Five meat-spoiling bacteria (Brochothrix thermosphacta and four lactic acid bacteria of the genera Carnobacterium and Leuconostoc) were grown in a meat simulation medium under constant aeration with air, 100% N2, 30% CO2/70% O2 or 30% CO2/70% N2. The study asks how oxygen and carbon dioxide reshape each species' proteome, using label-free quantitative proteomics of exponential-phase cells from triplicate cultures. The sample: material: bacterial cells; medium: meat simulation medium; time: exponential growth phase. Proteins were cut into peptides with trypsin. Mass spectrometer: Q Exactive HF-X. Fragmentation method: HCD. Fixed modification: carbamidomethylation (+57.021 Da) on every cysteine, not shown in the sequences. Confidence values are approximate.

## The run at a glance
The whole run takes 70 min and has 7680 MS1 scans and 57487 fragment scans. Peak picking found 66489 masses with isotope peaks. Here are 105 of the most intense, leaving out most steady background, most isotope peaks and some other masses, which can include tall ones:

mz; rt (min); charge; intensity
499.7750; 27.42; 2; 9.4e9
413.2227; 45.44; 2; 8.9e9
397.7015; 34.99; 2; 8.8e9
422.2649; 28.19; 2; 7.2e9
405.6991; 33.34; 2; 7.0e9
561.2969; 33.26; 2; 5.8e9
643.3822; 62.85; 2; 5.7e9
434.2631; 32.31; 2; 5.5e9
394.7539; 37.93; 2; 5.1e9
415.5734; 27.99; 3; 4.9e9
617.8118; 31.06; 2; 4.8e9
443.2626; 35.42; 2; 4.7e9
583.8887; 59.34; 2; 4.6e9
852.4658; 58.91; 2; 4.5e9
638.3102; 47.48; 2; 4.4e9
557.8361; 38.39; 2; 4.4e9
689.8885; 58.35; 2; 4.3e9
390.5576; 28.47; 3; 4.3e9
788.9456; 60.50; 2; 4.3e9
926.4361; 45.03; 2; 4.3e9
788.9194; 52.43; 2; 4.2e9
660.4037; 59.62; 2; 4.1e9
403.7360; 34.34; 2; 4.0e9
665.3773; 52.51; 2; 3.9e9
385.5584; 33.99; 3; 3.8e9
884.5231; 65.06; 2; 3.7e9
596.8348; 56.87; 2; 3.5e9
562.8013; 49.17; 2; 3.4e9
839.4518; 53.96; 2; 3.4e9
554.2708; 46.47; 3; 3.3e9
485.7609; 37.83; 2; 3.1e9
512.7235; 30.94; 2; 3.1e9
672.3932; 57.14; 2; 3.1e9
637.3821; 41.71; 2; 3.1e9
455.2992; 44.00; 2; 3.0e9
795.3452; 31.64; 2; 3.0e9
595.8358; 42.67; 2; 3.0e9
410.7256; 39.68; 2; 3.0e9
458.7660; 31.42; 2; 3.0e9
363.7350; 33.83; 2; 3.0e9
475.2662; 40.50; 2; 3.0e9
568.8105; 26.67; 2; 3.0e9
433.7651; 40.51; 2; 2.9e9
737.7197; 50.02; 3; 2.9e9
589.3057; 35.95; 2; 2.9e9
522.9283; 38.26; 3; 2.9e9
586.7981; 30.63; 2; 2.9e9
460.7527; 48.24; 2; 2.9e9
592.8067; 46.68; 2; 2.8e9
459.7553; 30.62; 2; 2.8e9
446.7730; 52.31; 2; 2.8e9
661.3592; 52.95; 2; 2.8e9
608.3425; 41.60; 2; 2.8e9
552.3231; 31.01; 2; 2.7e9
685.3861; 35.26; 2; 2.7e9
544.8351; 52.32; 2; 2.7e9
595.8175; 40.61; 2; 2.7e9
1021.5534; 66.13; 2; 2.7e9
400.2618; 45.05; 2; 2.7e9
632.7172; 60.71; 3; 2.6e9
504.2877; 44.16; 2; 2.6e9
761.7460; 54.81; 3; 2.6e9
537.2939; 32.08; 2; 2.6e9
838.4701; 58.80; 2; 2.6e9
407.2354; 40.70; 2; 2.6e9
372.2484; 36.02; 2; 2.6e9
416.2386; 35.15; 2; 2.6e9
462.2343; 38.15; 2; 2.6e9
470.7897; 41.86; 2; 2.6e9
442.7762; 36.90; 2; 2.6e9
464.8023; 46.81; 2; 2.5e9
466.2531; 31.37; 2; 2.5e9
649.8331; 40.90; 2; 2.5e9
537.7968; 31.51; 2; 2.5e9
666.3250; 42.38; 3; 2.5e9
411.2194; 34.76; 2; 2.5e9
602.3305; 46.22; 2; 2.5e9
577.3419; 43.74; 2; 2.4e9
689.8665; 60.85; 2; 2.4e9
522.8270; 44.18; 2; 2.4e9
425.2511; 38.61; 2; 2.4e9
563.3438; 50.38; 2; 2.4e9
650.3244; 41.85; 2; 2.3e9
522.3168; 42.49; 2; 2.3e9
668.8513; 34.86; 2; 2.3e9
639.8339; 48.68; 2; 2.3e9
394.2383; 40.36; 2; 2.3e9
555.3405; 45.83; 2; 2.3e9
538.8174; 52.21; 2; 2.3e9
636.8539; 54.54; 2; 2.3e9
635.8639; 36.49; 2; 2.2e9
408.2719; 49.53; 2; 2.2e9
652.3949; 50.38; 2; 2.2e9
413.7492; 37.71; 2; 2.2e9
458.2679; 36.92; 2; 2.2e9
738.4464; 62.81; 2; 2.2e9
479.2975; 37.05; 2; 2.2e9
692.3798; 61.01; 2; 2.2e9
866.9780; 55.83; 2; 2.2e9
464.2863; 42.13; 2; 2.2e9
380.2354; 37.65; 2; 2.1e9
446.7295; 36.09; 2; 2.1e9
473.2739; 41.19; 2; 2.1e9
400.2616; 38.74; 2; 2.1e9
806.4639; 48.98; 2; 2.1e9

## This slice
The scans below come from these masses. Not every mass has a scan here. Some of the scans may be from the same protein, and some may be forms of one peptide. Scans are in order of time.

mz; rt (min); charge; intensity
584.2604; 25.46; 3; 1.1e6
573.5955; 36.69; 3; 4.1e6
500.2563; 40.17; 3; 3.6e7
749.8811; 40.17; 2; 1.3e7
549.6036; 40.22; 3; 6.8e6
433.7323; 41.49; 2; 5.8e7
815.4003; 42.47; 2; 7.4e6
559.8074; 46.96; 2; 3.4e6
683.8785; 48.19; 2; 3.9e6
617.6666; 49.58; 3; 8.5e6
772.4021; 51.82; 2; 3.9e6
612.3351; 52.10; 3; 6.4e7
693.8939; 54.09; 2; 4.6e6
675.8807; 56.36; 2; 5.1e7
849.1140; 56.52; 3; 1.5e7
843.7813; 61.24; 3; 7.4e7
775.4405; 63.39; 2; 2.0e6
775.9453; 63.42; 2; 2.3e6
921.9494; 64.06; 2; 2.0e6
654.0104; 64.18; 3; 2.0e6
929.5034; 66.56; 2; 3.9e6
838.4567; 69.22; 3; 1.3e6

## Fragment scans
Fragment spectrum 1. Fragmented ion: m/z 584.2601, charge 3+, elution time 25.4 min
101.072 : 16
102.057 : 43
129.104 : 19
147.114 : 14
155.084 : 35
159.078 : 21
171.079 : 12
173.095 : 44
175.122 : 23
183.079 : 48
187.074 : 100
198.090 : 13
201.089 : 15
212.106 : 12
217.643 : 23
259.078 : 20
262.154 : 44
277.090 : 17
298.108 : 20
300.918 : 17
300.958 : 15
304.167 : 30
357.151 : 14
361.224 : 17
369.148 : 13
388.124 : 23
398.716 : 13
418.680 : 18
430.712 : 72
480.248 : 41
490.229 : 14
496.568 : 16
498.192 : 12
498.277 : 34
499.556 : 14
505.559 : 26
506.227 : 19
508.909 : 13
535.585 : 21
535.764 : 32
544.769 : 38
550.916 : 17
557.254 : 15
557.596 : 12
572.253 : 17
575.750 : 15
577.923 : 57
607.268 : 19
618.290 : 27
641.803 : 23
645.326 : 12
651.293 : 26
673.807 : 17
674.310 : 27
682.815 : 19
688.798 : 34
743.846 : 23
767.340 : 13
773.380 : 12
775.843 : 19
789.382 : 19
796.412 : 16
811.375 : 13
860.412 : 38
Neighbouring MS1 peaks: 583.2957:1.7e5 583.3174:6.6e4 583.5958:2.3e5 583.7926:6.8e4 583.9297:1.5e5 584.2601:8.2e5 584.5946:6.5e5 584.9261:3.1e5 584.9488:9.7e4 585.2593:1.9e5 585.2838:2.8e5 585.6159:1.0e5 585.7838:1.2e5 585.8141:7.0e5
Identified fragments:
imm Q 101.072
a1 102.057
a2 173.095
y1 175.122
b2-18 183.079
b2 201.089
y2 262.154
y3 361.224
b4-18 369.148
y7(2+) 430.712
y8(2+) 480.248
b5-18 498.192
y4 498.277
y9-18(2+) 535.764
y9(2+) 544.769
y10(2+) 618.290
y5 645.326
y11-18(2+) 673.807
y11-18(2+) 13C 674.310
y11(2+) 682.815
y13-64(2+) 743.846
y13-17(2+) 767.340
y6 773.380
y13(2+) 775.843
y7-64 796.412
y14(2+) 811.375
y7 860.412
Top hit: EAGEEM(+15.99)EVSQM(+15.99)HVSR
Conf.: secure
From: RNA polymerase sigma factor SigB (sigB, A0A1D2KBV1)

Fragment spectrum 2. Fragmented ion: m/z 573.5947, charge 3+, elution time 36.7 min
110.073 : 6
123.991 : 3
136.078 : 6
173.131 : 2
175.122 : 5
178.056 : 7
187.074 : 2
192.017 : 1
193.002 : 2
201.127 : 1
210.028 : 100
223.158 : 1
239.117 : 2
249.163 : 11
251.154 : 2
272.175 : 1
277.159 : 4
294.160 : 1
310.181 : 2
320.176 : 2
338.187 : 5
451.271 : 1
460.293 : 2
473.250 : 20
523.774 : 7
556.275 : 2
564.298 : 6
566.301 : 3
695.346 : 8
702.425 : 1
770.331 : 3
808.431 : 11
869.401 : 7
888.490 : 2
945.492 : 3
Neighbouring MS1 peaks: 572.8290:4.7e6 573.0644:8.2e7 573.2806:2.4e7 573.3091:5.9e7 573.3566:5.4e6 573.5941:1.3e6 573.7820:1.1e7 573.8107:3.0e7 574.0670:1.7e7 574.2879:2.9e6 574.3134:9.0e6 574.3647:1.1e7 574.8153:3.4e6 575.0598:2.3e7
Identified fragments:
imm H 110.073
y1 175.122
Top hit: EAGEEMEVSQMHVSR
Conf.: uncertain
From: RNA polymerase sigma factor SigB (sigB, A0A1D2KBV1), if the peptide is right

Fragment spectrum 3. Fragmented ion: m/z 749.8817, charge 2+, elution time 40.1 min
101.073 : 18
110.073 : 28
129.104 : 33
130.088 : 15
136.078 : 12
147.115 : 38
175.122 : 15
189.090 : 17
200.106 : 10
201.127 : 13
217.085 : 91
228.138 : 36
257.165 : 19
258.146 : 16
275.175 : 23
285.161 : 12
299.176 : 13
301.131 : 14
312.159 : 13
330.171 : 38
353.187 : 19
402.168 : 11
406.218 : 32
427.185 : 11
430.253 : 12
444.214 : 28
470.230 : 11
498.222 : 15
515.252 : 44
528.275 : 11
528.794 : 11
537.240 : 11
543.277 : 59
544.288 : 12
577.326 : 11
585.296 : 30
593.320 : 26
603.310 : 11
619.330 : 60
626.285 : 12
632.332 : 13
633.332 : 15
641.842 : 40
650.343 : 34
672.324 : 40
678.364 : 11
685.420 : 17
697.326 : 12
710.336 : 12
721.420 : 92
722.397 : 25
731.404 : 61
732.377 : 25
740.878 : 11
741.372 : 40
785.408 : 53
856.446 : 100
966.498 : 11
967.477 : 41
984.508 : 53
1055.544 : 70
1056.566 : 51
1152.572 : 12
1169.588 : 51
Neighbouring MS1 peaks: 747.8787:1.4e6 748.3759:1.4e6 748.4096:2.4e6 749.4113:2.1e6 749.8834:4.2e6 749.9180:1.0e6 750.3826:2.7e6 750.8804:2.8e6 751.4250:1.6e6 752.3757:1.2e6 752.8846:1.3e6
Identified fragments:
imm Q 101.073
imm H 110.073
y1-18 129.104
y1-17 130.088
y1 147.115
a2 189.090
internal-AQ 200.106
b2 217.085
internal-LN 228.138
y2-18 257.165
y2-17 258.146
y2 275.175
internal-LNA 299.176
b3-18 312.159
b3 330.171
y3 406.218
b4-17 427.185
b4 444.214
b5-17 498.222
b5 515.252
y9(2+) 528.275
y4 543.277
y10(2+) 585.296
b6-17 626.285
y11-17(2+) 633.332
y11(2+) 641.842
y5 672.324
b7-17 697.326
prec-18(2+) 740.878
prec-17(2+) 741.372
y6 785.408
y7 856.446
y8-18 966.498
y8-17 967.477
y8 984.508
y9 1055.544
y10-17 1152.572
y10 1169.588
Top hit: TDLNAQALEHMQK
Conf.: secure
From: Putative tetratricopeptide repeat family protein (YrrB) (BTBSAS_110055, A0A2X0QDH7)

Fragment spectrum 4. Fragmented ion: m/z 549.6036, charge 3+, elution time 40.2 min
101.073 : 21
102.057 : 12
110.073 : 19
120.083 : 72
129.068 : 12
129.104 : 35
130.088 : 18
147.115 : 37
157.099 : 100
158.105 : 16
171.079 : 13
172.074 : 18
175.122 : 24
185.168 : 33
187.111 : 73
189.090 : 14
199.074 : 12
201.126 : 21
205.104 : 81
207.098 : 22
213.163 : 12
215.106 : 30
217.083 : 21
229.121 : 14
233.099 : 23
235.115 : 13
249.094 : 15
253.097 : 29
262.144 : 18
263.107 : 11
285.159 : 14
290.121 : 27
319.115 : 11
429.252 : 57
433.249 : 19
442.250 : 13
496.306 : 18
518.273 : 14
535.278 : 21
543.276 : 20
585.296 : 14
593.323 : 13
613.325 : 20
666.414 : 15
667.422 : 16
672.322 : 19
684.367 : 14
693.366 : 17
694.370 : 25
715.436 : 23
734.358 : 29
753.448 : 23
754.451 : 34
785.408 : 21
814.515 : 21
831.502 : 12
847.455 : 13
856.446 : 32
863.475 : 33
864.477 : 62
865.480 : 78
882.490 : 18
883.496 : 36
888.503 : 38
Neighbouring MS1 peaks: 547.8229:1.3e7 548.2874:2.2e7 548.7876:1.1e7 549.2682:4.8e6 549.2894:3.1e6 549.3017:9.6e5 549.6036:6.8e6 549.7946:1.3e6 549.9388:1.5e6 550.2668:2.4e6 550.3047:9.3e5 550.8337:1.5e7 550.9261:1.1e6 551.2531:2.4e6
Identified fragments:
imm Q 101.073
imm E 102.057
imm H 110.073
y1-18 129.104
y1-17 130.088
y1 147.115
b2 249.094
y4 543.276
y10(2+) 585.296
y5 672.322
y6 785.408
y7 856.446
Top hit: M(+15.99)TDLNAQALEHMQK picked at isotope +1
Conf.: probable
From: Putative tetratricopeptide repeat family protein (YrrB) (BTBSAS_110055, A0A2X0QDH7)

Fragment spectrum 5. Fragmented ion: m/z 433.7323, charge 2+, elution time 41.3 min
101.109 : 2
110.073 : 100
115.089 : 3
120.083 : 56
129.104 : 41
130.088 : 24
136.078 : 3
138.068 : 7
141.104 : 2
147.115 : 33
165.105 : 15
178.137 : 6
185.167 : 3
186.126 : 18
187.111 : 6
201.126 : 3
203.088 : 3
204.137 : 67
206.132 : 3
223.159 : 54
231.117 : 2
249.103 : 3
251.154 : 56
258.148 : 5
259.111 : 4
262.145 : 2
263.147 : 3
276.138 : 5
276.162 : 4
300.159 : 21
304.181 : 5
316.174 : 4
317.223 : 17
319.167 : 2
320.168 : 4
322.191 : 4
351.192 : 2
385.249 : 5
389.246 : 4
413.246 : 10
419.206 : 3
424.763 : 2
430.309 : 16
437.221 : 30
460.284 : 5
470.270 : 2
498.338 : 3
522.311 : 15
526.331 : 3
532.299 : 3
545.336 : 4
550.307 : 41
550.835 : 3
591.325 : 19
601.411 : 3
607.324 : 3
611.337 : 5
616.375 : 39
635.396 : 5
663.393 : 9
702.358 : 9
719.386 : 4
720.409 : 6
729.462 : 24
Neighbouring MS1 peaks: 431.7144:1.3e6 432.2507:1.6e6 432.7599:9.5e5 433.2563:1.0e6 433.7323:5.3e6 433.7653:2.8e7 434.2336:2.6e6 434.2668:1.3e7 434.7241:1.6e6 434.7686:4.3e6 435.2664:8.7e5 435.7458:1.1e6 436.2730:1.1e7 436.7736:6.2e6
Identified fragments:
imm K 101.109
imm F 120.083
y1-18 129.104
y1-17 130.088
y1 147.115
y2-18 258.148
b2-17 259.111
b2 276.138
y2 276.162
y6-18(2+) 351.192
y3 389.246
y4 460.284
y5 591.325
y6-17 702.358
y6 719.386
Top hit: FQMALEK
Conf.: secure
From: Putative tetratricopeptide repeat family protein (YrrB) (BTBSAS_110055, A0A2X0QDH7)
Probably co-isolated: HLADLLGK, charge 2, m/z 433.76; its peaks: y2 204.137, b2 251.154, y3 317.223, b3 322.191, y4 430.309, b4 437.221, y5 545.336, b5 550.307, y6 616.375, b6 663.393, b7 720.409, y7 729.462

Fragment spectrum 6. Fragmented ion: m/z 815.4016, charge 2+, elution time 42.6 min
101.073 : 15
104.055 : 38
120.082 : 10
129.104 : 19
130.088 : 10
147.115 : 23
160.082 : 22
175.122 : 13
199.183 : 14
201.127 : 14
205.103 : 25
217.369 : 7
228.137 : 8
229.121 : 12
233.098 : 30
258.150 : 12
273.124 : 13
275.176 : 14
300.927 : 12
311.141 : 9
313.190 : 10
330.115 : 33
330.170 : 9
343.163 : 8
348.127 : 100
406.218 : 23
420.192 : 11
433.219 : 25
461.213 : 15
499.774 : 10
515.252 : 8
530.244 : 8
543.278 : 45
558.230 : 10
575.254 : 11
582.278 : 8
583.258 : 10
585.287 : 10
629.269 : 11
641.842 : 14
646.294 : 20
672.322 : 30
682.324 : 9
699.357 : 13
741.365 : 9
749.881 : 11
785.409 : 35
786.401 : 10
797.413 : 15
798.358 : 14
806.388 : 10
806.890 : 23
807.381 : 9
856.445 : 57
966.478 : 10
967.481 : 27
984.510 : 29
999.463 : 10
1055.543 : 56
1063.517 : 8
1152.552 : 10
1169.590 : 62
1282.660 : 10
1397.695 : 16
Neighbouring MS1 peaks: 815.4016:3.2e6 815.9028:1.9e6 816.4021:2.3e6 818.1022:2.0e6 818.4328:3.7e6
Relative to scan 3, the neutral mass is about 131.04 Da heavier. Recurring here: that scan's y4, y5, y6, y7, y8, y9, y10 and y11(2+). Moved by the same mass: scan 3's b2 to 348.127 (b3 here), b3 to 461.213 (b4 here), b4 to 575.254 (b5 here), b5 to 646.294 (b6 here).
Identified fragments:
imm Q 101.073
imm M 104.055
y1-18 129.104
y1-17 130.088
y1 147.115
internal-DL-28 201.127
a2 205.103
internal-LN 228.137
internal-DL 229.121
b2 233.098
y2-17 258.150
y2 275.176
internal-QAL 313.190
b3-18 330.115
internal-TDL 330.170
internal-DLN 343.163
b3 348.127
y3 406.218
a4 433.219
b4 461.213
y4 543.278
b5-17 558.230
b5 575.254
b6-17 629.269
y11(2+) 641.842
b6 646.294
y5 672.322
y12(2+) 699.357
y13-17(2+) 741.365
y13(2+) 749.881
y6 785.409
prec-18(2+) 806.388
prec-17(2+) 806.890
y7 856.445
y8-17 967.481
y8 984.510
y9 1055.543
y10-17 1152.552
y10 1169.590
y12 1397.695
Top hit: MTDLNAQALEHMQK
Conf.: secure
From: Putative tetratricopeptide repeat family protein (YrrB) (BTBSAS_110055, A0A2X0QDH7)

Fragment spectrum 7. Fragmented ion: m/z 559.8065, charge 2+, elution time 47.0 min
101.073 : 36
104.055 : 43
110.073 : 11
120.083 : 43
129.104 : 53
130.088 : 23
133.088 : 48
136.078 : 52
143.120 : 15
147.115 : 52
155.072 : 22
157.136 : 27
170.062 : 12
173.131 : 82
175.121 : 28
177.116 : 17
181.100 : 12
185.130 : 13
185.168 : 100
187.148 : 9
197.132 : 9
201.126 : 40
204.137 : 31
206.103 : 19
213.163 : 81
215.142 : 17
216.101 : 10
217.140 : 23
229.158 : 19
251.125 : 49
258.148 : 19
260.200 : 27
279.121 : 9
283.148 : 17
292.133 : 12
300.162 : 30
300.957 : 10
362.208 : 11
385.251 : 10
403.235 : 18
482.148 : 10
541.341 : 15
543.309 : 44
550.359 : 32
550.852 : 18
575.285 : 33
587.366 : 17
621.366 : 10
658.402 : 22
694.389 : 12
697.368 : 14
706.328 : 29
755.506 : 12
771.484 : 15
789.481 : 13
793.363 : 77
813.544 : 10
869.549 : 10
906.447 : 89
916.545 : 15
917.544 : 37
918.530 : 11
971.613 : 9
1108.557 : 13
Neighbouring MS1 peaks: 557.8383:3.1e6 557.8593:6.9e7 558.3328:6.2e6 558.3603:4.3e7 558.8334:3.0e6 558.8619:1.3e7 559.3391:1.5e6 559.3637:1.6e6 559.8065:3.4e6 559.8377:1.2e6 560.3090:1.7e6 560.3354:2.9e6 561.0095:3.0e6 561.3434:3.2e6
Identified fragments:
imm M 104.055
y1 175.121
a2 185.168
b2 213.163
y3 403.235
y5 575.285
y6 706.328
y7 793.363
y8 906.447
Top hit: VLLSMGDVER
Conf.: secure
From: Putative tetratricopeptide repeat family protein (YrrB) (BTBSAS_110055, A0A2X0QDH7)

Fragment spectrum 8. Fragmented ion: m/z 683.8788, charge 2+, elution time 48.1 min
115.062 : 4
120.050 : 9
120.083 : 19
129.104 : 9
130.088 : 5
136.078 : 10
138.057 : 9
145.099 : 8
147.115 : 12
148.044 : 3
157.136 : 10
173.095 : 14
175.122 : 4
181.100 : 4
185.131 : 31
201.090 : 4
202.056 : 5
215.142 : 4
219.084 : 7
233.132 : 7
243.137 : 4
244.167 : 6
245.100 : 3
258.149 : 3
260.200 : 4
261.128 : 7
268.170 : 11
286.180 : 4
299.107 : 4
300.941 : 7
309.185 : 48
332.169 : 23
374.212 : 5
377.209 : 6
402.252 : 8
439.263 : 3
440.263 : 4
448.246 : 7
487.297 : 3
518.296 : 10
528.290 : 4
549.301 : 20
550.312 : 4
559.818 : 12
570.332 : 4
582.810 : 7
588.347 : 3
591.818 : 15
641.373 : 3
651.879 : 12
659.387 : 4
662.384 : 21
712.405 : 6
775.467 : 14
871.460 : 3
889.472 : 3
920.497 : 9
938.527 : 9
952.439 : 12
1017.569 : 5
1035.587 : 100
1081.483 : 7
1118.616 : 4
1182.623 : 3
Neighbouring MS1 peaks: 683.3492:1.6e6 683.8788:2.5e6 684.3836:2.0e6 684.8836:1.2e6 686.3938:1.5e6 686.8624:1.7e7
Identified fragments:
y1-18 129.104
y1-17 130.088
imm Y 136.078
internal-TA-28 145.099
y1 147.115
a2 157.136
internal-TA 173.095
b2 185.131
internal-LT 215.142
internal-AM(+15.99) 219.084
internal-PY-28 233.132
internal-M(+15.99)P 245.100
y2-18 258.149
internal-PY 261.128
b3-64 268.170
internal-LTA 286.180
b3 332.169
internal-PYL 374.212
y3 377.209
y4 448.246
internal-PYLL 487.297
y9(2+) 518.296
b5-64 528.290
y5 549.301
y10-64(2+) 559.818
y10-18(2+) 582.810
internal-PYLLT 588.347
y10(2+) 591.818
b6-64 641.373
prec-64(2+) 651.879
internal-PYLLTA 659.387
y6 662.384
y7 775.467
y8 938.527
y9-18 1017.569
y9 1035.587
y10 1182.623
Top hit: LAM(+15.99)PYLLTATEK
Conf.: secure
From: Putative tetratricopeptide repeat family protein (YrrB) (BTBSAS_110055, A0A2X0QDH7)

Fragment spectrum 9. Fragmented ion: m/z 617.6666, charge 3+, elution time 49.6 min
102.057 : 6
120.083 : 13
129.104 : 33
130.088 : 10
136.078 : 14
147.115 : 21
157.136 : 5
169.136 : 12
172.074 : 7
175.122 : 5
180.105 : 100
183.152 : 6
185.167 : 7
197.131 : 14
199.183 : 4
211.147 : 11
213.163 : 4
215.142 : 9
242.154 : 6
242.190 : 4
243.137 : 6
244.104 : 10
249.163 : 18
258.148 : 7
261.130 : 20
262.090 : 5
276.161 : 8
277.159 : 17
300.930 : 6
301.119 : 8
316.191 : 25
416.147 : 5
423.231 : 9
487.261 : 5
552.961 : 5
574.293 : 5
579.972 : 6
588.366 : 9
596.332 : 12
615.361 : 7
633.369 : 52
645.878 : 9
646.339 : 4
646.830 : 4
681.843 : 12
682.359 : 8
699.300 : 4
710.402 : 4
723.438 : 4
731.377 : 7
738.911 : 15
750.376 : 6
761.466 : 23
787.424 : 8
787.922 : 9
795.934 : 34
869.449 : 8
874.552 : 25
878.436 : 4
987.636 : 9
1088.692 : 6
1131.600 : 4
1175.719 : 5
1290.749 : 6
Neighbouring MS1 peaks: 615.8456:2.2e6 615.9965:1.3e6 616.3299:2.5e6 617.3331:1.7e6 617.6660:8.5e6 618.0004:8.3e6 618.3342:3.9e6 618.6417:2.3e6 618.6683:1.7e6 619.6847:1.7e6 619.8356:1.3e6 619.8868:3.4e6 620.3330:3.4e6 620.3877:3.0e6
Identified fragments:
imm E 102.057
imm F 120.083
y1-18 129.104
y1-17 130.088
y1 147.115
internal-NG 172.074
internal-PL-28 183.152
b2-64 197.131
internal-PL 211.147
internal-TI 215.142
internal-IK 242.190
y2-18 258.148
b2 261.130
internal-M(+15.99)N 262.090
y2 276.161
internal-NGE 301.119
internal-NGED 416.147
y3 423.231
internal-PLFE 487.261
y15(3+) 579.972
y10(2+) 588.366
prec-64(3+) 596.332
y5-18 615.361
y5 633.369
y11(2+) 645.878
b7-64 699.300
y12(2+) 710.402
y13(2+) 738.911
y6 761.466
y14-17(2+) 787.424
y14-17(2+) 13C 787.922
y14(2+) 795.934
y15(2+) 869.449
y7 874.552
y8 987.636
y9 1088.692
y10 1175.719
y11 1290.749
Top hit: LM(+15.99)NGEDSTIIKPLFEK
Conf.: secure
From: Putative tetratricopeptide repeat family protein (YrrB) (BTBSAS_110055, A0A2X0QDH7)

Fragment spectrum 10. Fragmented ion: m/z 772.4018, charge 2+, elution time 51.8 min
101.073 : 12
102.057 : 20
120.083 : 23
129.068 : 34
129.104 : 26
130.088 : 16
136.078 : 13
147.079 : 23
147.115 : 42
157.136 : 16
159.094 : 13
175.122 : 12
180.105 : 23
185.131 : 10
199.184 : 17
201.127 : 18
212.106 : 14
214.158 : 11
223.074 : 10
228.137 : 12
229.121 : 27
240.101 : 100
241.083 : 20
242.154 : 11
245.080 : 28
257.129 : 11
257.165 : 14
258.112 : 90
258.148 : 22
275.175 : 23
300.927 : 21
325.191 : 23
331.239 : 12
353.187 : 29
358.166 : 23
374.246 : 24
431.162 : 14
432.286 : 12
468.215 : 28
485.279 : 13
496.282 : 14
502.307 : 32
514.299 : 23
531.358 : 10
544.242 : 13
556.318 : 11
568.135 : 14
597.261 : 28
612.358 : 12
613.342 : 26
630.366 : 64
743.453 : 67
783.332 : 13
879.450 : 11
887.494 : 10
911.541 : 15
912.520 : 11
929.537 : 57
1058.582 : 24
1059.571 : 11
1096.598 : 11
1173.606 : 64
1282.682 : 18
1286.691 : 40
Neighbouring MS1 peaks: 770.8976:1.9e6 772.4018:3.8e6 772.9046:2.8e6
Identified fragments:
imm Q 101.073
a1 102.057
y1-18 129.104
y1-17 130.088
y1 147.115
imm W 159.094
internal-ID-28 201.127
internal-QI-28 214.158
internal-QV 228.137
internal-ID 229.121
b2-18 240.101
b2-17 241.083
internal-QI 242.154
internal-DE 245.080
internal-QQ 257.129
y2-18 257.165
b2 258.112
y2-17 258.148
y2 275.175
b3-18 353.187
internal-IDE 358.166
y3 374.246
internal-DEW 431.162
b4-18 468.215
y4-17 485.279
y4 502.307
b5-18 597.261
y5-17 613.342
y5 630.366
y6 743.453
y7 929.537
y8 1058.582
y9 1173.606
y10 1286.691
Top hit: EQIDEWIQQVQK
Conf.: secure
From: RNA polymerase sigma factor SigB (sigB, A0A1D2KBV1)

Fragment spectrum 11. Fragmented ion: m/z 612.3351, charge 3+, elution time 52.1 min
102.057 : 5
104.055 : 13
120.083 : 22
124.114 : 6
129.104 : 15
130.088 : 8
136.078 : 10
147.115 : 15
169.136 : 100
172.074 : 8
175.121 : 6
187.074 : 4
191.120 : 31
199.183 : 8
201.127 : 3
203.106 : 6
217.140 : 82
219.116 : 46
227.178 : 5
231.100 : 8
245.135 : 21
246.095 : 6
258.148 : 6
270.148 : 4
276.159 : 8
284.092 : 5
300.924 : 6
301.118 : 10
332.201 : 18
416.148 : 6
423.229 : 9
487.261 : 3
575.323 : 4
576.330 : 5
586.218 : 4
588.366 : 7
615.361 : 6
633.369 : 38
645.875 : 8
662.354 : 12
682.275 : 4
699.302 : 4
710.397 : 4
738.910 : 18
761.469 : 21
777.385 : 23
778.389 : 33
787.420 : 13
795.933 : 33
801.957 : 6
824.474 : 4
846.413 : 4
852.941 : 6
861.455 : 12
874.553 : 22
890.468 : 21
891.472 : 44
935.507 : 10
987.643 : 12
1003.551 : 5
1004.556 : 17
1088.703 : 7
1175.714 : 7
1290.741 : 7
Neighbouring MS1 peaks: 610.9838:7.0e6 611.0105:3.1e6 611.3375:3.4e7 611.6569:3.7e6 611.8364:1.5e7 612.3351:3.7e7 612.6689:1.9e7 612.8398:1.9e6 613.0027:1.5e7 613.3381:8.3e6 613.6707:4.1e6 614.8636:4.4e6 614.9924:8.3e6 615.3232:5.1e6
Against scan 9, the neutral mass is about 15.99 Da lighter. Shared peaks include scan 9's y8, y10, y10(2+), y11, y11(2+), y12(2+), y13(2+) and y14(2+). Shifted by that mass, divided by the ion's charge: scan 9's b2 to 245.135, y15(2+) to 861.455.
Identified fragments:
imm E 102.057
imm M 104.055
imm F 120.083
y1-18 129.104
y1-17 130.088
y1 147.115
internal-NG 172.074
internal-GE 187.074
internal-II-28 199.183
a2 217.140
internal-II 227.178
b2 245.135
internal-MN 246.095
y2-18 258.148
y2 276.159
internal-NGE 301.118
internal-NGED 416.148
y3 423.229
internal-PLFE 487.261
y10(2+) 588.366
y5-18 615.361
y5 633.369
y11(2+) 645.875
y12(2+) 710.397
y13(2+) 738.910
y6 761.469
y14-17(2+) 787.420
y14(2+) 795.933
y15-17(2+) 852.941
y15(2+) 861.455
y7 874.553
y8 987.643
y10 1175.714
y11 1290.741
Top hit: LMNGEDSTIIKPLFEK
Conf.: secure
From: Putative tetratricopeptide repeat family protein (YrrB) (BTBSAS_110055, A0A2X0QDH7)

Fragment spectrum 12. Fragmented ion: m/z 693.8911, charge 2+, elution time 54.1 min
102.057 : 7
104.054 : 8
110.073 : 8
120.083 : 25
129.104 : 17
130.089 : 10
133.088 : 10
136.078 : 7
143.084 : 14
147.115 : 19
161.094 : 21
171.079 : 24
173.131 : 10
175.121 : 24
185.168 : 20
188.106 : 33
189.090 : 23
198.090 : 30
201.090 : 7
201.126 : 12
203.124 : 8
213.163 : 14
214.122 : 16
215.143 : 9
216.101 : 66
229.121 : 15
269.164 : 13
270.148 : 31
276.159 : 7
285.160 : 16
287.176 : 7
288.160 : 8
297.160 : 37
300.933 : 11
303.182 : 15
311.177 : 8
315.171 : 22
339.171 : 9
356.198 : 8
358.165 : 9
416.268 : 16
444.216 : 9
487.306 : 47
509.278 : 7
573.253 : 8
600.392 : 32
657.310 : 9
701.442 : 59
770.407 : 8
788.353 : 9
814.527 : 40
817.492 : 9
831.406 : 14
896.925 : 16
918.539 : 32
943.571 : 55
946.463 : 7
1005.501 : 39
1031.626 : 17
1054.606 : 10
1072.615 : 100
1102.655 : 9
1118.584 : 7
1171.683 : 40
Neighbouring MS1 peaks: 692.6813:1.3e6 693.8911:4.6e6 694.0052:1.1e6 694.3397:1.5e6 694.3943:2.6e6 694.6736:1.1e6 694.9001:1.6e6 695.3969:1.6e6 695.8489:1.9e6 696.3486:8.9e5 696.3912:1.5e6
Identified fragments:
imm E 102.057
internal-TV-28 173.131
y1 175.121
a2 188.106
b2-18 198.090
internal-TV 201.126
internal-LT 215.143
b2 216.101
internal-VE 229.121
a3 287.176
b3-18 297.160
y2 303.182
b3 315.171
internal-VEE 358.165
y3 416.268
b4 444.216
y4 487.306
y5 600.392
y6 701.442
y7 814.527
y8 943.571
y9-18 1054.606
y9 1072.615
y10 1171.683
Top hit: NTVEELTIALQR
Conf.: secure
From: RNA polymerase sigma factor SigB (sigB, A0A1D2KBV1)

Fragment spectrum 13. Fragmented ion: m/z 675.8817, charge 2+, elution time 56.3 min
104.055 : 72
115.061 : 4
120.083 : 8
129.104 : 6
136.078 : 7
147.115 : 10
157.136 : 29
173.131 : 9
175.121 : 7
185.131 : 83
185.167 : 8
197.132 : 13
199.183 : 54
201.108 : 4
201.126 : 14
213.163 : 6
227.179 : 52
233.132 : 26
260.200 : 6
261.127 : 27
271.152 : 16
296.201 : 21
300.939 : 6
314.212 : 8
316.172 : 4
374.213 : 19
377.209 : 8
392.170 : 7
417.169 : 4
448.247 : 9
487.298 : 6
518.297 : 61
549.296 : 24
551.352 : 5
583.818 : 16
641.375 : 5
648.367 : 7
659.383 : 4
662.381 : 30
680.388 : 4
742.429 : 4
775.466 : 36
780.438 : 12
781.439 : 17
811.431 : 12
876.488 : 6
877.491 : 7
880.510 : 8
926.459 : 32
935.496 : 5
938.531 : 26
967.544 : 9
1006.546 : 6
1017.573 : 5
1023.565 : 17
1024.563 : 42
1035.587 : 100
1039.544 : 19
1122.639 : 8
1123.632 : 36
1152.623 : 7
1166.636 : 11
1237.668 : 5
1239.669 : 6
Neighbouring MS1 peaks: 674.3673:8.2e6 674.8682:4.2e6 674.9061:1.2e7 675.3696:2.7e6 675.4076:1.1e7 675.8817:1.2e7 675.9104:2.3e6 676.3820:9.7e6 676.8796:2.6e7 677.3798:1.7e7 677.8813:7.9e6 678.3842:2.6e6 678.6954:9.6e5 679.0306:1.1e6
Against scan 8, this peptide measures about 15.99 Da lighter. Recurring here: that scan's y3, y4, y5, y6, y7, y8, y9 and y9(2+). Moved by the same mass, divided by the ion's charge: scan 8's b3 to 316.172, y10 to 1166.636, y10(2+) to 583.818.
Identified fragments:
imm M 104.055
y1-18 129.104
imm Y 136.078
y1 147.115
a2 157.136
b2 185.131
internal-LL-28 199.183
internal-LL 227.179
internal-PY-28 233.132
internal-PY 261.127
b3 316.172
internal-PYL 374.213
y3 377.209
internal-MPY 392.170
y4 448.247
internal-PYLL 487.298
y9(2+) 518.297
y5 549.296
y10(2+) 583.818
internal-PYLLTA 659.383
y6 662.381
y7 775.466
y8 938.531
y9-18 1017.573
y9 1035.587
y10 1166.636
y11 1237.668
Top hit: LAMPYLLTATEK
Conf.: secure
From: Putative tetratricopeptide repeat family protein (YrrB) (BTBSAS_110055, A0A2X0QDH7)
Probably co-isolated: LSLLDYTDATIK, charge 2, m/z 676.88; its peaks: b2 201.126, y2 260.200, b3 314.212, y6 648.367, y7 811.431, y8 926.459, y9 1039.544, y11 1239.669

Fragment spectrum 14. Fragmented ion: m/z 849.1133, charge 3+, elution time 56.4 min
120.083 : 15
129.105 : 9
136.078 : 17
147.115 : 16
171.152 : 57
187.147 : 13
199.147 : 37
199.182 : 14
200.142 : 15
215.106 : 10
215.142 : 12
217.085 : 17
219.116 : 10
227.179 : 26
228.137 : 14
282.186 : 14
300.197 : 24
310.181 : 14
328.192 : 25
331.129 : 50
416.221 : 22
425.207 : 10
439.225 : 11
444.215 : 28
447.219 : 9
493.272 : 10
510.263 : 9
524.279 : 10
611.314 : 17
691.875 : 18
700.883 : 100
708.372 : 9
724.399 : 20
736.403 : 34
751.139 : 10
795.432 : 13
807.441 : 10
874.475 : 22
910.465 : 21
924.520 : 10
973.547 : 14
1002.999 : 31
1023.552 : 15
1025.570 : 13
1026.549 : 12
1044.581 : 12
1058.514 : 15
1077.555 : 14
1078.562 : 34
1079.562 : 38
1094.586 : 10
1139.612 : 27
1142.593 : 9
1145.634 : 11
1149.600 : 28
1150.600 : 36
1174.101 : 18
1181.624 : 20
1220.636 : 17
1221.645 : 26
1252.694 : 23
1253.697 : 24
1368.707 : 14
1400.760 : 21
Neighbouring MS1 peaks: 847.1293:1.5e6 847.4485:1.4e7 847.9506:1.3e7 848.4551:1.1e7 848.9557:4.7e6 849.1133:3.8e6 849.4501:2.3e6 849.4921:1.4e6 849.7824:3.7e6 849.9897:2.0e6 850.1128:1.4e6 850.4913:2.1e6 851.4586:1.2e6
Identified fragments:
y1-18 129.105
imm Y 136.078
y1 147.115
a2 171.152
b2 199.147
b3-18 282.186
b3 300.197
y3 439.225
y8-17(2+) 447.219
y4 510.263
y5 611.314
y6 724.399
y7 795.432
y8 910.465
y18(2+) 1002.999
y9 1023.552
y19-17(2+) 1058.514
y10-17 1077.555
y10 1094.586
y21(2+) 1174.101
y11 1181.624
Top hit: VVTLQPEHEM(+15.99)ALSALDAITAYEK
Conf.: secure
From: Putative tetratricopeptide repeat family protein (YrrB) (BTBSAS_110055, A0A2X0QDH7)
Probably co-isolated: LLAPGTTAVTELVEQR, charge 2, m/z 849.49; its peaks: b2 227.179, y7 874.475, y8 973.547, y9 1044.581, y10 1145.634, y13 1400.760

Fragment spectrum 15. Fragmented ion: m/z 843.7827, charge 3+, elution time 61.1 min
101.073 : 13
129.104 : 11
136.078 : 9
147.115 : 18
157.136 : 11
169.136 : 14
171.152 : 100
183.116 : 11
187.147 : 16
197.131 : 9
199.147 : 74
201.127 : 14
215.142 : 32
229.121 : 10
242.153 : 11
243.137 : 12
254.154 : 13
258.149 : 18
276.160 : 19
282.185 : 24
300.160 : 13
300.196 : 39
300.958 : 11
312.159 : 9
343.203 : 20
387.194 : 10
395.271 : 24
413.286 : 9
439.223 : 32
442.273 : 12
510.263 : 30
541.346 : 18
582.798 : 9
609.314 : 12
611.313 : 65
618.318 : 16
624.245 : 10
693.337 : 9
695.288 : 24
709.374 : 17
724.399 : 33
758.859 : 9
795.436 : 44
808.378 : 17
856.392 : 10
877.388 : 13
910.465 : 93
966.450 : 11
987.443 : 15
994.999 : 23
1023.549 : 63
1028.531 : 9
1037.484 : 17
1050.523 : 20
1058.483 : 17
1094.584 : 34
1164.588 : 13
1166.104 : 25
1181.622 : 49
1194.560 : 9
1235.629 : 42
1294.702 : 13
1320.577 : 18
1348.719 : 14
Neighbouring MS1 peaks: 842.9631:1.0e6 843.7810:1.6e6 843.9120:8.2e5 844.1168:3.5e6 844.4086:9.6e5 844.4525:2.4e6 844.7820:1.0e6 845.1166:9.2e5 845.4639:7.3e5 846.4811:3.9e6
Relative to scan 14, the neutral mass is about 15.99 Da lighter. Shared peaks include scan 14's y4, y5, y6, y7, y8, y9, y10 and y11. Shifted by that mass, divided by the ion's charge: that scan's y18(2+) to 994.999, y21(2+) to 1166.104.
Identified fragments:
imm Q 101.073
y1-18 129.104
imm Y 136.078
y1 147.115
a2 171.152
internal-VT-18 183.116
internal-TL-28 187.147
internal-TL-18 197.131
b2 199.147
internal-VT 201.127
internal-TL 215.142
internal-LD 229.121
internal-LQ 242.153
y2-18 258.149
y2 276.160
b3-18 282.185
internal-ALD 300.160
b3 300.196
internal-TLQ 343.203
internal-SALD 387.194
b4-18 395.271
b4 413.286
y3 439.223
internal-VTLQ 442.273
y4 510.263
b5 541.346
b10(2+) 582.798
b11-18(2+) 609.314
y5 611.313
b11(2+) 618.318
internal-PEHEMA 695.288
b13-18(2+) 709.374
y6 724.399
y7 795.436
y8 910.465
y18(2+) 994.999
y9 1023.549
y19-17(2+) 1050.523
y10 1094.584
b10 1164.588
y21(2+) 1166.104
y11 1181.622
b11 1235.629
y12 1294.702
b12 1348.719
Top hit: VVTLQPEHEMALSALDAITAYEK
Conf.: secure
From: Putative tetratricopeptide repeat family protein (YrrB) (BTBSAS_110055, A0A2X0QDH7)

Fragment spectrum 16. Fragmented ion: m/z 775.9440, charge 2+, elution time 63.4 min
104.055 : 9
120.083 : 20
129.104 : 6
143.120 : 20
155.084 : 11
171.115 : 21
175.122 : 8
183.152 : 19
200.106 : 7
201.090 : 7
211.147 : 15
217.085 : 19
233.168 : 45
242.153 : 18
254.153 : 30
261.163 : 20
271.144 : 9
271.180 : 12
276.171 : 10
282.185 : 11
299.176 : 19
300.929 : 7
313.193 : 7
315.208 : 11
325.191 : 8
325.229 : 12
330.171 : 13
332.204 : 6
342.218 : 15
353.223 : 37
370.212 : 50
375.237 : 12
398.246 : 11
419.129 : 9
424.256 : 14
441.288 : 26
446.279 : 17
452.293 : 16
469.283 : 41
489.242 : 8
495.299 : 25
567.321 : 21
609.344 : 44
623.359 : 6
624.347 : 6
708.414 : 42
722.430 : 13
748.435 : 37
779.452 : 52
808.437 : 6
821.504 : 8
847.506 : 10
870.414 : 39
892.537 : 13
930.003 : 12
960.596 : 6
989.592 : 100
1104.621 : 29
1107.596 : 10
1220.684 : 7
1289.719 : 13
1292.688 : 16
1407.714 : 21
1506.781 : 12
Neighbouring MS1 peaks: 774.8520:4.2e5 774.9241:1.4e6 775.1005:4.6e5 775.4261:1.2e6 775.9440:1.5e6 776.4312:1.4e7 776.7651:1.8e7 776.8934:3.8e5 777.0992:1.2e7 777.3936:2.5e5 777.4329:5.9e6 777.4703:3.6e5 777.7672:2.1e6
Identified fragments:
imm F 120.083
y1-18 129.104
a2 233.168
b2 261.163
b3 332.204
y7(2+) 424.256
y6 748.435
y7 847.506
y8 960.596
y11 1289.719
Top hit: FIAEELVPYLDLK picked at isotope +1
Conf.: favoured
From: Esterase (BTBSAS_90017, A0A2X0QRI7), if the peptide is right

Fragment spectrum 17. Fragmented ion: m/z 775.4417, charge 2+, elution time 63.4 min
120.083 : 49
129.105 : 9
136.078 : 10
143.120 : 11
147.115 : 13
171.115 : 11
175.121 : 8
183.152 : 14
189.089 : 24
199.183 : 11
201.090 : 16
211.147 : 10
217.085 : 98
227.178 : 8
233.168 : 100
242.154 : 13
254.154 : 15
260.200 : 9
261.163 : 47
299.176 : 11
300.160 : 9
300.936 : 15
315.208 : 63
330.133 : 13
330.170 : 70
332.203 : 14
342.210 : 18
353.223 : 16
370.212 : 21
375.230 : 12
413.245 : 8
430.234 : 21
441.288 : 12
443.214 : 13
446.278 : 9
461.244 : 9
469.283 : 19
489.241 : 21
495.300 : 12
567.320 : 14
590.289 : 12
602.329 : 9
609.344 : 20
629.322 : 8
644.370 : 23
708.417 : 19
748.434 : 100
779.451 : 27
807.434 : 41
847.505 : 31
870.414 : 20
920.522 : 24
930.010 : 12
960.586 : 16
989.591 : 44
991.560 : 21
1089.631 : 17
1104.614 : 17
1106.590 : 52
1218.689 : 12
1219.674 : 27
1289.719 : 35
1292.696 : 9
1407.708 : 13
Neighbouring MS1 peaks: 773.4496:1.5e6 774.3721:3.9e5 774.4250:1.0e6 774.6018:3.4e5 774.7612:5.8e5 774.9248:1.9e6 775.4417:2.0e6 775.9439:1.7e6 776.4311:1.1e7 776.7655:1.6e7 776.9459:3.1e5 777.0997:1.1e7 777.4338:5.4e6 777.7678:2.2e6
Identified fragments:
imm F 120.083
y1-18 129.105
imm Y 136.078
y1 147.115
a2 233.168
y2 260.200
b2 261.163
internal-AEE 330.133
b3 332.203
internal-ELV 342.210
y3 375.230
b4 461.244
internal-PYLD 489.241
b5 590.289
internal-PYLDL 602.329
y6 748.434
y7 847.505
y8 960.586
y9 1089.631
y10 1218.689
y11 1289.719
Top hit: FIAEELVPYLDLK
Conf.: secure
From: Esterase (BTBSAS_90017, A0A2X0QRI7)
Probably co-isolated: AVAAGVPGVVVDGMDPLAVYAVTR, charge 3, m/z 776.43; its peaks: b2 171.115, y1 175.121, b3 242.154, b5 370.212, y4 446.278, b6 469.283, y5 609.344, y6 708.417, y7 779.451, y9 989.591, y10 1104.614, y13 1407.708

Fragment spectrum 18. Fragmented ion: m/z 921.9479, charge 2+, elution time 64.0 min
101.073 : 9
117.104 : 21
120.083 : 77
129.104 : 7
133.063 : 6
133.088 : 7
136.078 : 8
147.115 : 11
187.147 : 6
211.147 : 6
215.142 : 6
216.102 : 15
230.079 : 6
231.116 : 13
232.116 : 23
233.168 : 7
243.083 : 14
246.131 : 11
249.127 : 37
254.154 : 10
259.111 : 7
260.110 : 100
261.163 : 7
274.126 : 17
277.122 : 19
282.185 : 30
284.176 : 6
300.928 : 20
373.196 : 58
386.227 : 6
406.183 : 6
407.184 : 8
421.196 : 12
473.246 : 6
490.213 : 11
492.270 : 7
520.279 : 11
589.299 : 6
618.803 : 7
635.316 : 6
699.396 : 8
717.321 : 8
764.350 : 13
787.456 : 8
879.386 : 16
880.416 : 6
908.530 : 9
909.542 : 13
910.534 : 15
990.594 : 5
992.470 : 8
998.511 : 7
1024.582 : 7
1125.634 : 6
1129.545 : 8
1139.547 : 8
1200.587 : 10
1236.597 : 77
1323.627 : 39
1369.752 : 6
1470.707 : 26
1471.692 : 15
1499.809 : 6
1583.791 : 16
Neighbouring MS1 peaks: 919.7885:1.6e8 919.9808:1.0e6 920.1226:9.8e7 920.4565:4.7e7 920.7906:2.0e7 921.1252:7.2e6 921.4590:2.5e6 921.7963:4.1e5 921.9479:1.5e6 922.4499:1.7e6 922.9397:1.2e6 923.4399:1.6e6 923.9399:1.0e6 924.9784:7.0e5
Identified fragments:
imm F 120.083
y1-18 129.104
y1 147.115
a2 232.116
internal-LF-28 233.168
internal-CL-28 246.131
b2 260.110
internal-LF 261.163
internal-CL 274.126
b3 373.196
internal-CLF 421.196
internal-PFLD 473.246
y4 520.279
y10(2+) 618.803
y5 635.316
internal-PFLDED 717.321
y6 764.350
y7 879.386
y8 992.470
y9 1139.547
y10 1236.597
y11 1323.627
y12 1470.707
y13 1583.791
Top hit: VCLFSPFLDEDMLEK
Conf.: secure
From: Esterase (BTBSAS_90017, A0A2X0QRI7)

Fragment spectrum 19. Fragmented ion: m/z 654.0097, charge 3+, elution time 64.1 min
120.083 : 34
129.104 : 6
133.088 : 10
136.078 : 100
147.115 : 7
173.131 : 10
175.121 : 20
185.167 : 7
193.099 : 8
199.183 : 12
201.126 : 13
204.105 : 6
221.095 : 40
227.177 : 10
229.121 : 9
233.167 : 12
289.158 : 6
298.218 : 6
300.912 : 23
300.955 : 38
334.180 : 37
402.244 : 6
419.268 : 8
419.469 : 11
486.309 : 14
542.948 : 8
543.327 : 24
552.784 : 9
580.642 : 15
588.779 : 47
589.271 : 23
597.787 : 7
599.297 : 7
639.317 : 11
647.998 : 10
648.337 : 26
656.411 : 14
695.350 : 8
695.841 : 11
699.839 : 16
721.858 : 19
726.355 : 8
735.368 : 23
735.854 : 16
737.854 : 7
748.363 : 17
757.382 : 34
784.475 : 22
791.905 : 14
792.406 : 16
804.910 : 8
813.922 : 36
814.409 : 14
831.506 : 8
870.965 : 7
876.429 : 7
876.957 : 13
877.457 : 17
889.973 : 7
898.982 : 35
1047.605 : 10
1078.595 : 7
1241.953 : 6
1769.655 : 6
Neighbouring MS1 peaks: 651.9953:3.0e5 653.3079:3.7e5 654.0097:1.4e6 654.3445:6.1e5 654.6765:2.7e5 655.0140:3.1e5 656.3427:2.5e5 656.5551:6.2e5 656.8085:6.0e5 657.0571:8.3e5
Identified fragments: no ion series assigned
Top hit: no reliable match

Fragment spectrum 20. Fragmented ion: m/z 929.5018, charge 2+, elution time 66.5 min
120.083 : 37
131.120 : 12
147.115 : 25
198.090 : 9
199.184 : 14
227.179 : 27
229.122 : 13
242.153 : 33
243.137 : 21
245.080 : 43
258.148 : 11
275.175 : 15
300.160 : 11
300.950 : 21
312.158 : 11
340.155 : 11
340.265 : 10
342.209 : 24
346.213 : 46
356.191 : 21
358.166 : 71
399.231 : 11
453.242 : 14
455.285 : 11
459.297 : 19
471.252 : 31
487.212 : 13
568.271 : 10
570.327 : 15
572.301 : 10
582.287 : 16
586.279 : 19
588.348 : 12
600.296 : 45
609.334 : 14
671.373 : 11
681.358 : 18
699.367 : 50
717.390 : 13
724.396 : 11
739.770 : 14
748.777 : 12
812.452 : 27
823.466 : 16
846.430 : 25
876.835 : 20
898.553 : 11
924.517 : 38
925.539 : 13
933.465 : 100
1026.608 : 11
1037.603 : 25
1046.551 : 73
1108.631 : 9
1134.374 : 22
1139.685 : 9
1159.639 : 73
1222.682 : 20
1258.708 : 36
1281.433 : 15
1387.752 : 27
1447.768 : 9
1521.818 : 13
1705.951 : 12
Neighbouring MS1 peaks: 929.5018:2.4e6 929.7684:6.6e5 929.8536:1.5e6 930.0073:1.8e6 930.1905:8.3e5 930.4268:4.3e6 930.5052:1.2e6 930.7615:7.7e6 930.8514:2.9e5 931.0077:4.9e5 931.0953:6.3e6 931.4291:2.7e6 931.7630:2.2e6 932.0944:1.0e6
Identified fragments:
y1 147.115
internal-IL-28 199.184
internal-IL 227.179
internal-DI 229.122
internal-LE 243.137
b2 245.080
y2-17 258.148
y2 275.175
b3-18 340.155
internal-DIL 342.209
y3 346.213
b3 358.166
b4-18 453.242
y4 459.297
b4 471.252
y5-18 570.327
a5 572.301
b5-18 582.287
y5 588.348
b5 600.296
a6 671.373
b6-18 681.358
b6 699.367
y6 717.390
b7 812.452
y7 846.430
b8 925.539
y8 933.465
y9 1046.551
y10 1159.639
y11 1258.708
y12 1387.752
Top hit: EDILEVLISEEEIAQK
Conf.: secure
From: Hypoxanthine phosphoribosyltransferase (hpt, A0A1D2L0M0)
Probably co-isolated: DFEHEMDDDFNTANAITTLYDLAK, charge 3, m/z 930.43; its peaks: y5 609.334, y7 823.466, y8 924.517, y9 1037.603, y11 1222.682

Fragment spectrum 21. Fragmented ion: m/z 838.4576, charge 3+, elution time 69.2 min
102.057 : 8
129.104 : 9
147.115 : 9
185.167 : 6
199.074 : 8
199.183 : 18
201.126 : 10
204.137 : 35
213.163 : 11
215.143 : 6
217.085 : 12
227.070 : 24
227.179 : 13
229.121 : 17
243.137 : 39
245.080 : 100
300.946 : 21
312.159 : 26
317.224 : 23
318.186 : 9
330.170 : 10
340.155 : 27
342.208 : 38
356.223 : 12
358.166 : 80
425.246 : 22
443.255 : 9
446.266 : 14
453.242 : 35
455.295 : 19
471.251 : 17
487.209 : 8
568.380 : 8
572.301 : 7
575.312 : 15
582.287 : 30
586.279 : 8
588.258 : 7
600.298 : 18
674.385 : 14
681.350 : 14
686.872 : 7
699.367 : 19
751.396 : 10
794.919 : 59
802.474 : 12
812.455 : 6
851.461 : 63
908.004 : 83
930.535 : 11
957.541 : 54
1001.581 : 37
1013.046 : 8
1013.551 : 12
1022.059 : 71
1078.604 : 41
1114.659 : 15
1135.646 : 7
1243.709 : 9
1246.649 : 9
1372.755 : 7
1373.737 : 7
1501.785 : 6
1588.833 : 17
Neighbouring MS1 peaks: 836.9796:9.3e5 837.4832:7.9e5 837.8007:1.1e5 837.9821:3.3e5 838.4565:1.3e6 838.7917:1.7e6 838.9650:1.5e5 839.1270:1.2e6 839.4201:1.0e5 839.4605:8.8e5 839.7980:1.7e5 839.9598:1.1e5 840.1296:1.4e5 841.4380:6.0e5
Against scan 20, this peptide measures about 655.36 Da heavier. The peaks in common include scan 20's b2, b3, b4, b5, b6, b7 and y1. Moved by the same mass: scan 20's y2 to 930.535 (y8 here), y3 to 1001.581 (y9 here), y4 to 1114.659 (y10 here), y5 to 1243.709 (y11 here), y6 to 1372.755 (y12 here).
Identified fragments:
a1 102.057
y1-18 129.104
y1 147.115
internal-VL-28 185.167
internal-IL-28 199.183
internal-IS 201.126
y2 204.137
internal-VL 213.163
internal-LE-28 215.143
a2 217.085
b2-18 227.070
internal-IL 227.179
internal-DI 229.121
internal-LE 243.137
b2 245.080
y3 317.224
a3 330.170
b3-18 340.155
internal-DIL 342.208
internal-ILE 356.223
b3 358.166
a4 443.255
y4 446.266
b4-18 453.242
internal-ILEV 455.295
b4 471.251
a5 572.301
y5 575.312
b5-18 582.287
b5 600.298
y6 674.385
b6-18 681.350
y12(2+) 686.872
b6 699.367
y13(2+) 751.396
y14(2+) 794.919
y7 802.474
b7 812.455
y15(2+) 851.461
y16(2+) 908.004
y8 930.535
y17(2+) 957.541
y9 1001.581
y18-18(2+) 1013.046
y18-17(2+) 1013.551
y18(2+) 1022.059
y19(2+) 1078.604
y10 1114.659
y11 1243.709
y12 1372.755
y13 1501.785
y14 1588.833
Top hit: EDILEVLISEEEIAQKVEELGK
Conf.: secure
From: Hypoxanthine phosphoribosyltransferase (hpt, A0A1D2L0M0)

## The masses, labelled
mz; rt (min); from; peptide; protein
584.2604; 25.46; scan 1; EAGEEM(+15.99)EVSQM(+15.99)HVSR; sigB
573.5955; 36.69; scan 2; EAGEEMEVSQMHVSR (uncertain); sigB, if the peptide is right
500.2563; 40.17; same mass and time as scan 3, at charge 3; TDLNAQALEHMQK; Putative tetratricopeptide repeat family protein (YrrB) (A0A2X0QDH7)
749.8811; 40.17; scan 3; TDLNAQALEHMQK; Putative tetratricopeptide repeat family protein (YrrB) (A0A2X0QDH7)
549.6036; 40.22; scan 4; M(+15.99)TDLNAQALEHMQK picked at isotope +1; Putative tetratricopeptide repeat family protein (YrrB) (A0A2X0QDH7)
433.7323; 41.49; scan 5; FQMALEK; Putative tetratricopeptide repeat family protein (YrrB) (A0A2X0QDH7)
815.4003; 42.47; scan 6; MTDLNAQALEHMQK; Putative tetratricopeptide repeat family protein (YrrB) (A0A2X0QDH7)
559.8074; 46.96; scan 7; VLLSMGDVER; Putative tetratricopeptide repeat family protein (YrrB) (A0A2X0QDH7)
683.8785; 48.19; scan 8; LAM(+15.99)PYLLTATEK; Putative tetratricopeptide repeat family protein (YrrB) (A0A2X0QDH7)
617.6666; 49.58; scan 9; LM(+15.99)NGEDSTIIKPLFEK; Putative tetratricopeptide repeat family protein (YrrB) (A0A2X0QDH7)
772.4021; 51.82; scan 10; EQIDEWIQQVQK; sigB
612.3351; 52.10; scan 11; LMNGEDSTIIKPLFEK; Putative tetratricopeptide repeat family protein (YrrB) (A0A2X0QDH7)
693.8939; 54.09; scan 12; NTVEELTIALQR; sigB
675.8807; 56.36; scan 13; LAMPYLLTATEK; Putative tetratricopeptide repeat family protein (YrrB) (A0A2X0QDH7)
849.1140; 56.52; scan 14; VVTLQPEHEM(+15.99)ALSALDAITAYEK; Putative tetratricopeptide repeat family protein (YrrB) (A0A2X0QDH7)
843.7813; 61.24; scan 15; VVTLQPEHEMALSALDAITAYEK; Putative tetratricopeptide repeat family protein (YrrB) (A0A2X0QDH7)
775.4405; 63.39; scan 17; FIAEELVPYLDLK; Esterase (A0A2X0QRI7)
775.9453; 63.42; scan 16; FIAEELVPYLDLK picked at isotope +1 (uncertain); Esterase (A0A2X0QRI7), if the peptide is right
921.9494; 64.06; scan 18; VCLFSPFLDEDMLEK; Esterase (A0A2X0QRI7)
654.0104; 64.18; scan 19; unknown; -
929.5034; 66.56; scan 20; EDILEVLISEEEIAQK; hpt
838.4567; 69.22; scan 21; EDILEVLISEEEIAQKVEELGK; hpt

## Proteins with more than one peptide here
- Scans 1, 10 and 12: 3 peptides of RNA polymerase sigma factor SigB (sigB, A0A1D2KBV1). These scans cover residues 13-24, 121-132 and 227-241 of its 261 residues. Scan 2 may belong here too.
- Scans 3, 4, 5, 6, 7, 8, 9, 11, 13, 14 and 15: 7 peptides of Putative tetratricopeptide repeat family protein (YrrB) (BTBSAS_110055, A0A2X0QDH7). These scans cover residues 1-14, 44-53, 92-98, 121-132 and 182-220 of its 220 residues.
- Scans 17 and 18: 2 peptides of Esterase (BTBSAS_90017, A0A2X0QRI7). These scans cover residues 99-111 and 147-161 of its 241 residues. Scan 16 may belong here too.
- Scans 20 and 21: 2 peptides of Hypoxanthine phosphoribosyltransferase (hpt, A0A1D2L0M0). These scans cover residues 3-24 of its 179 residues.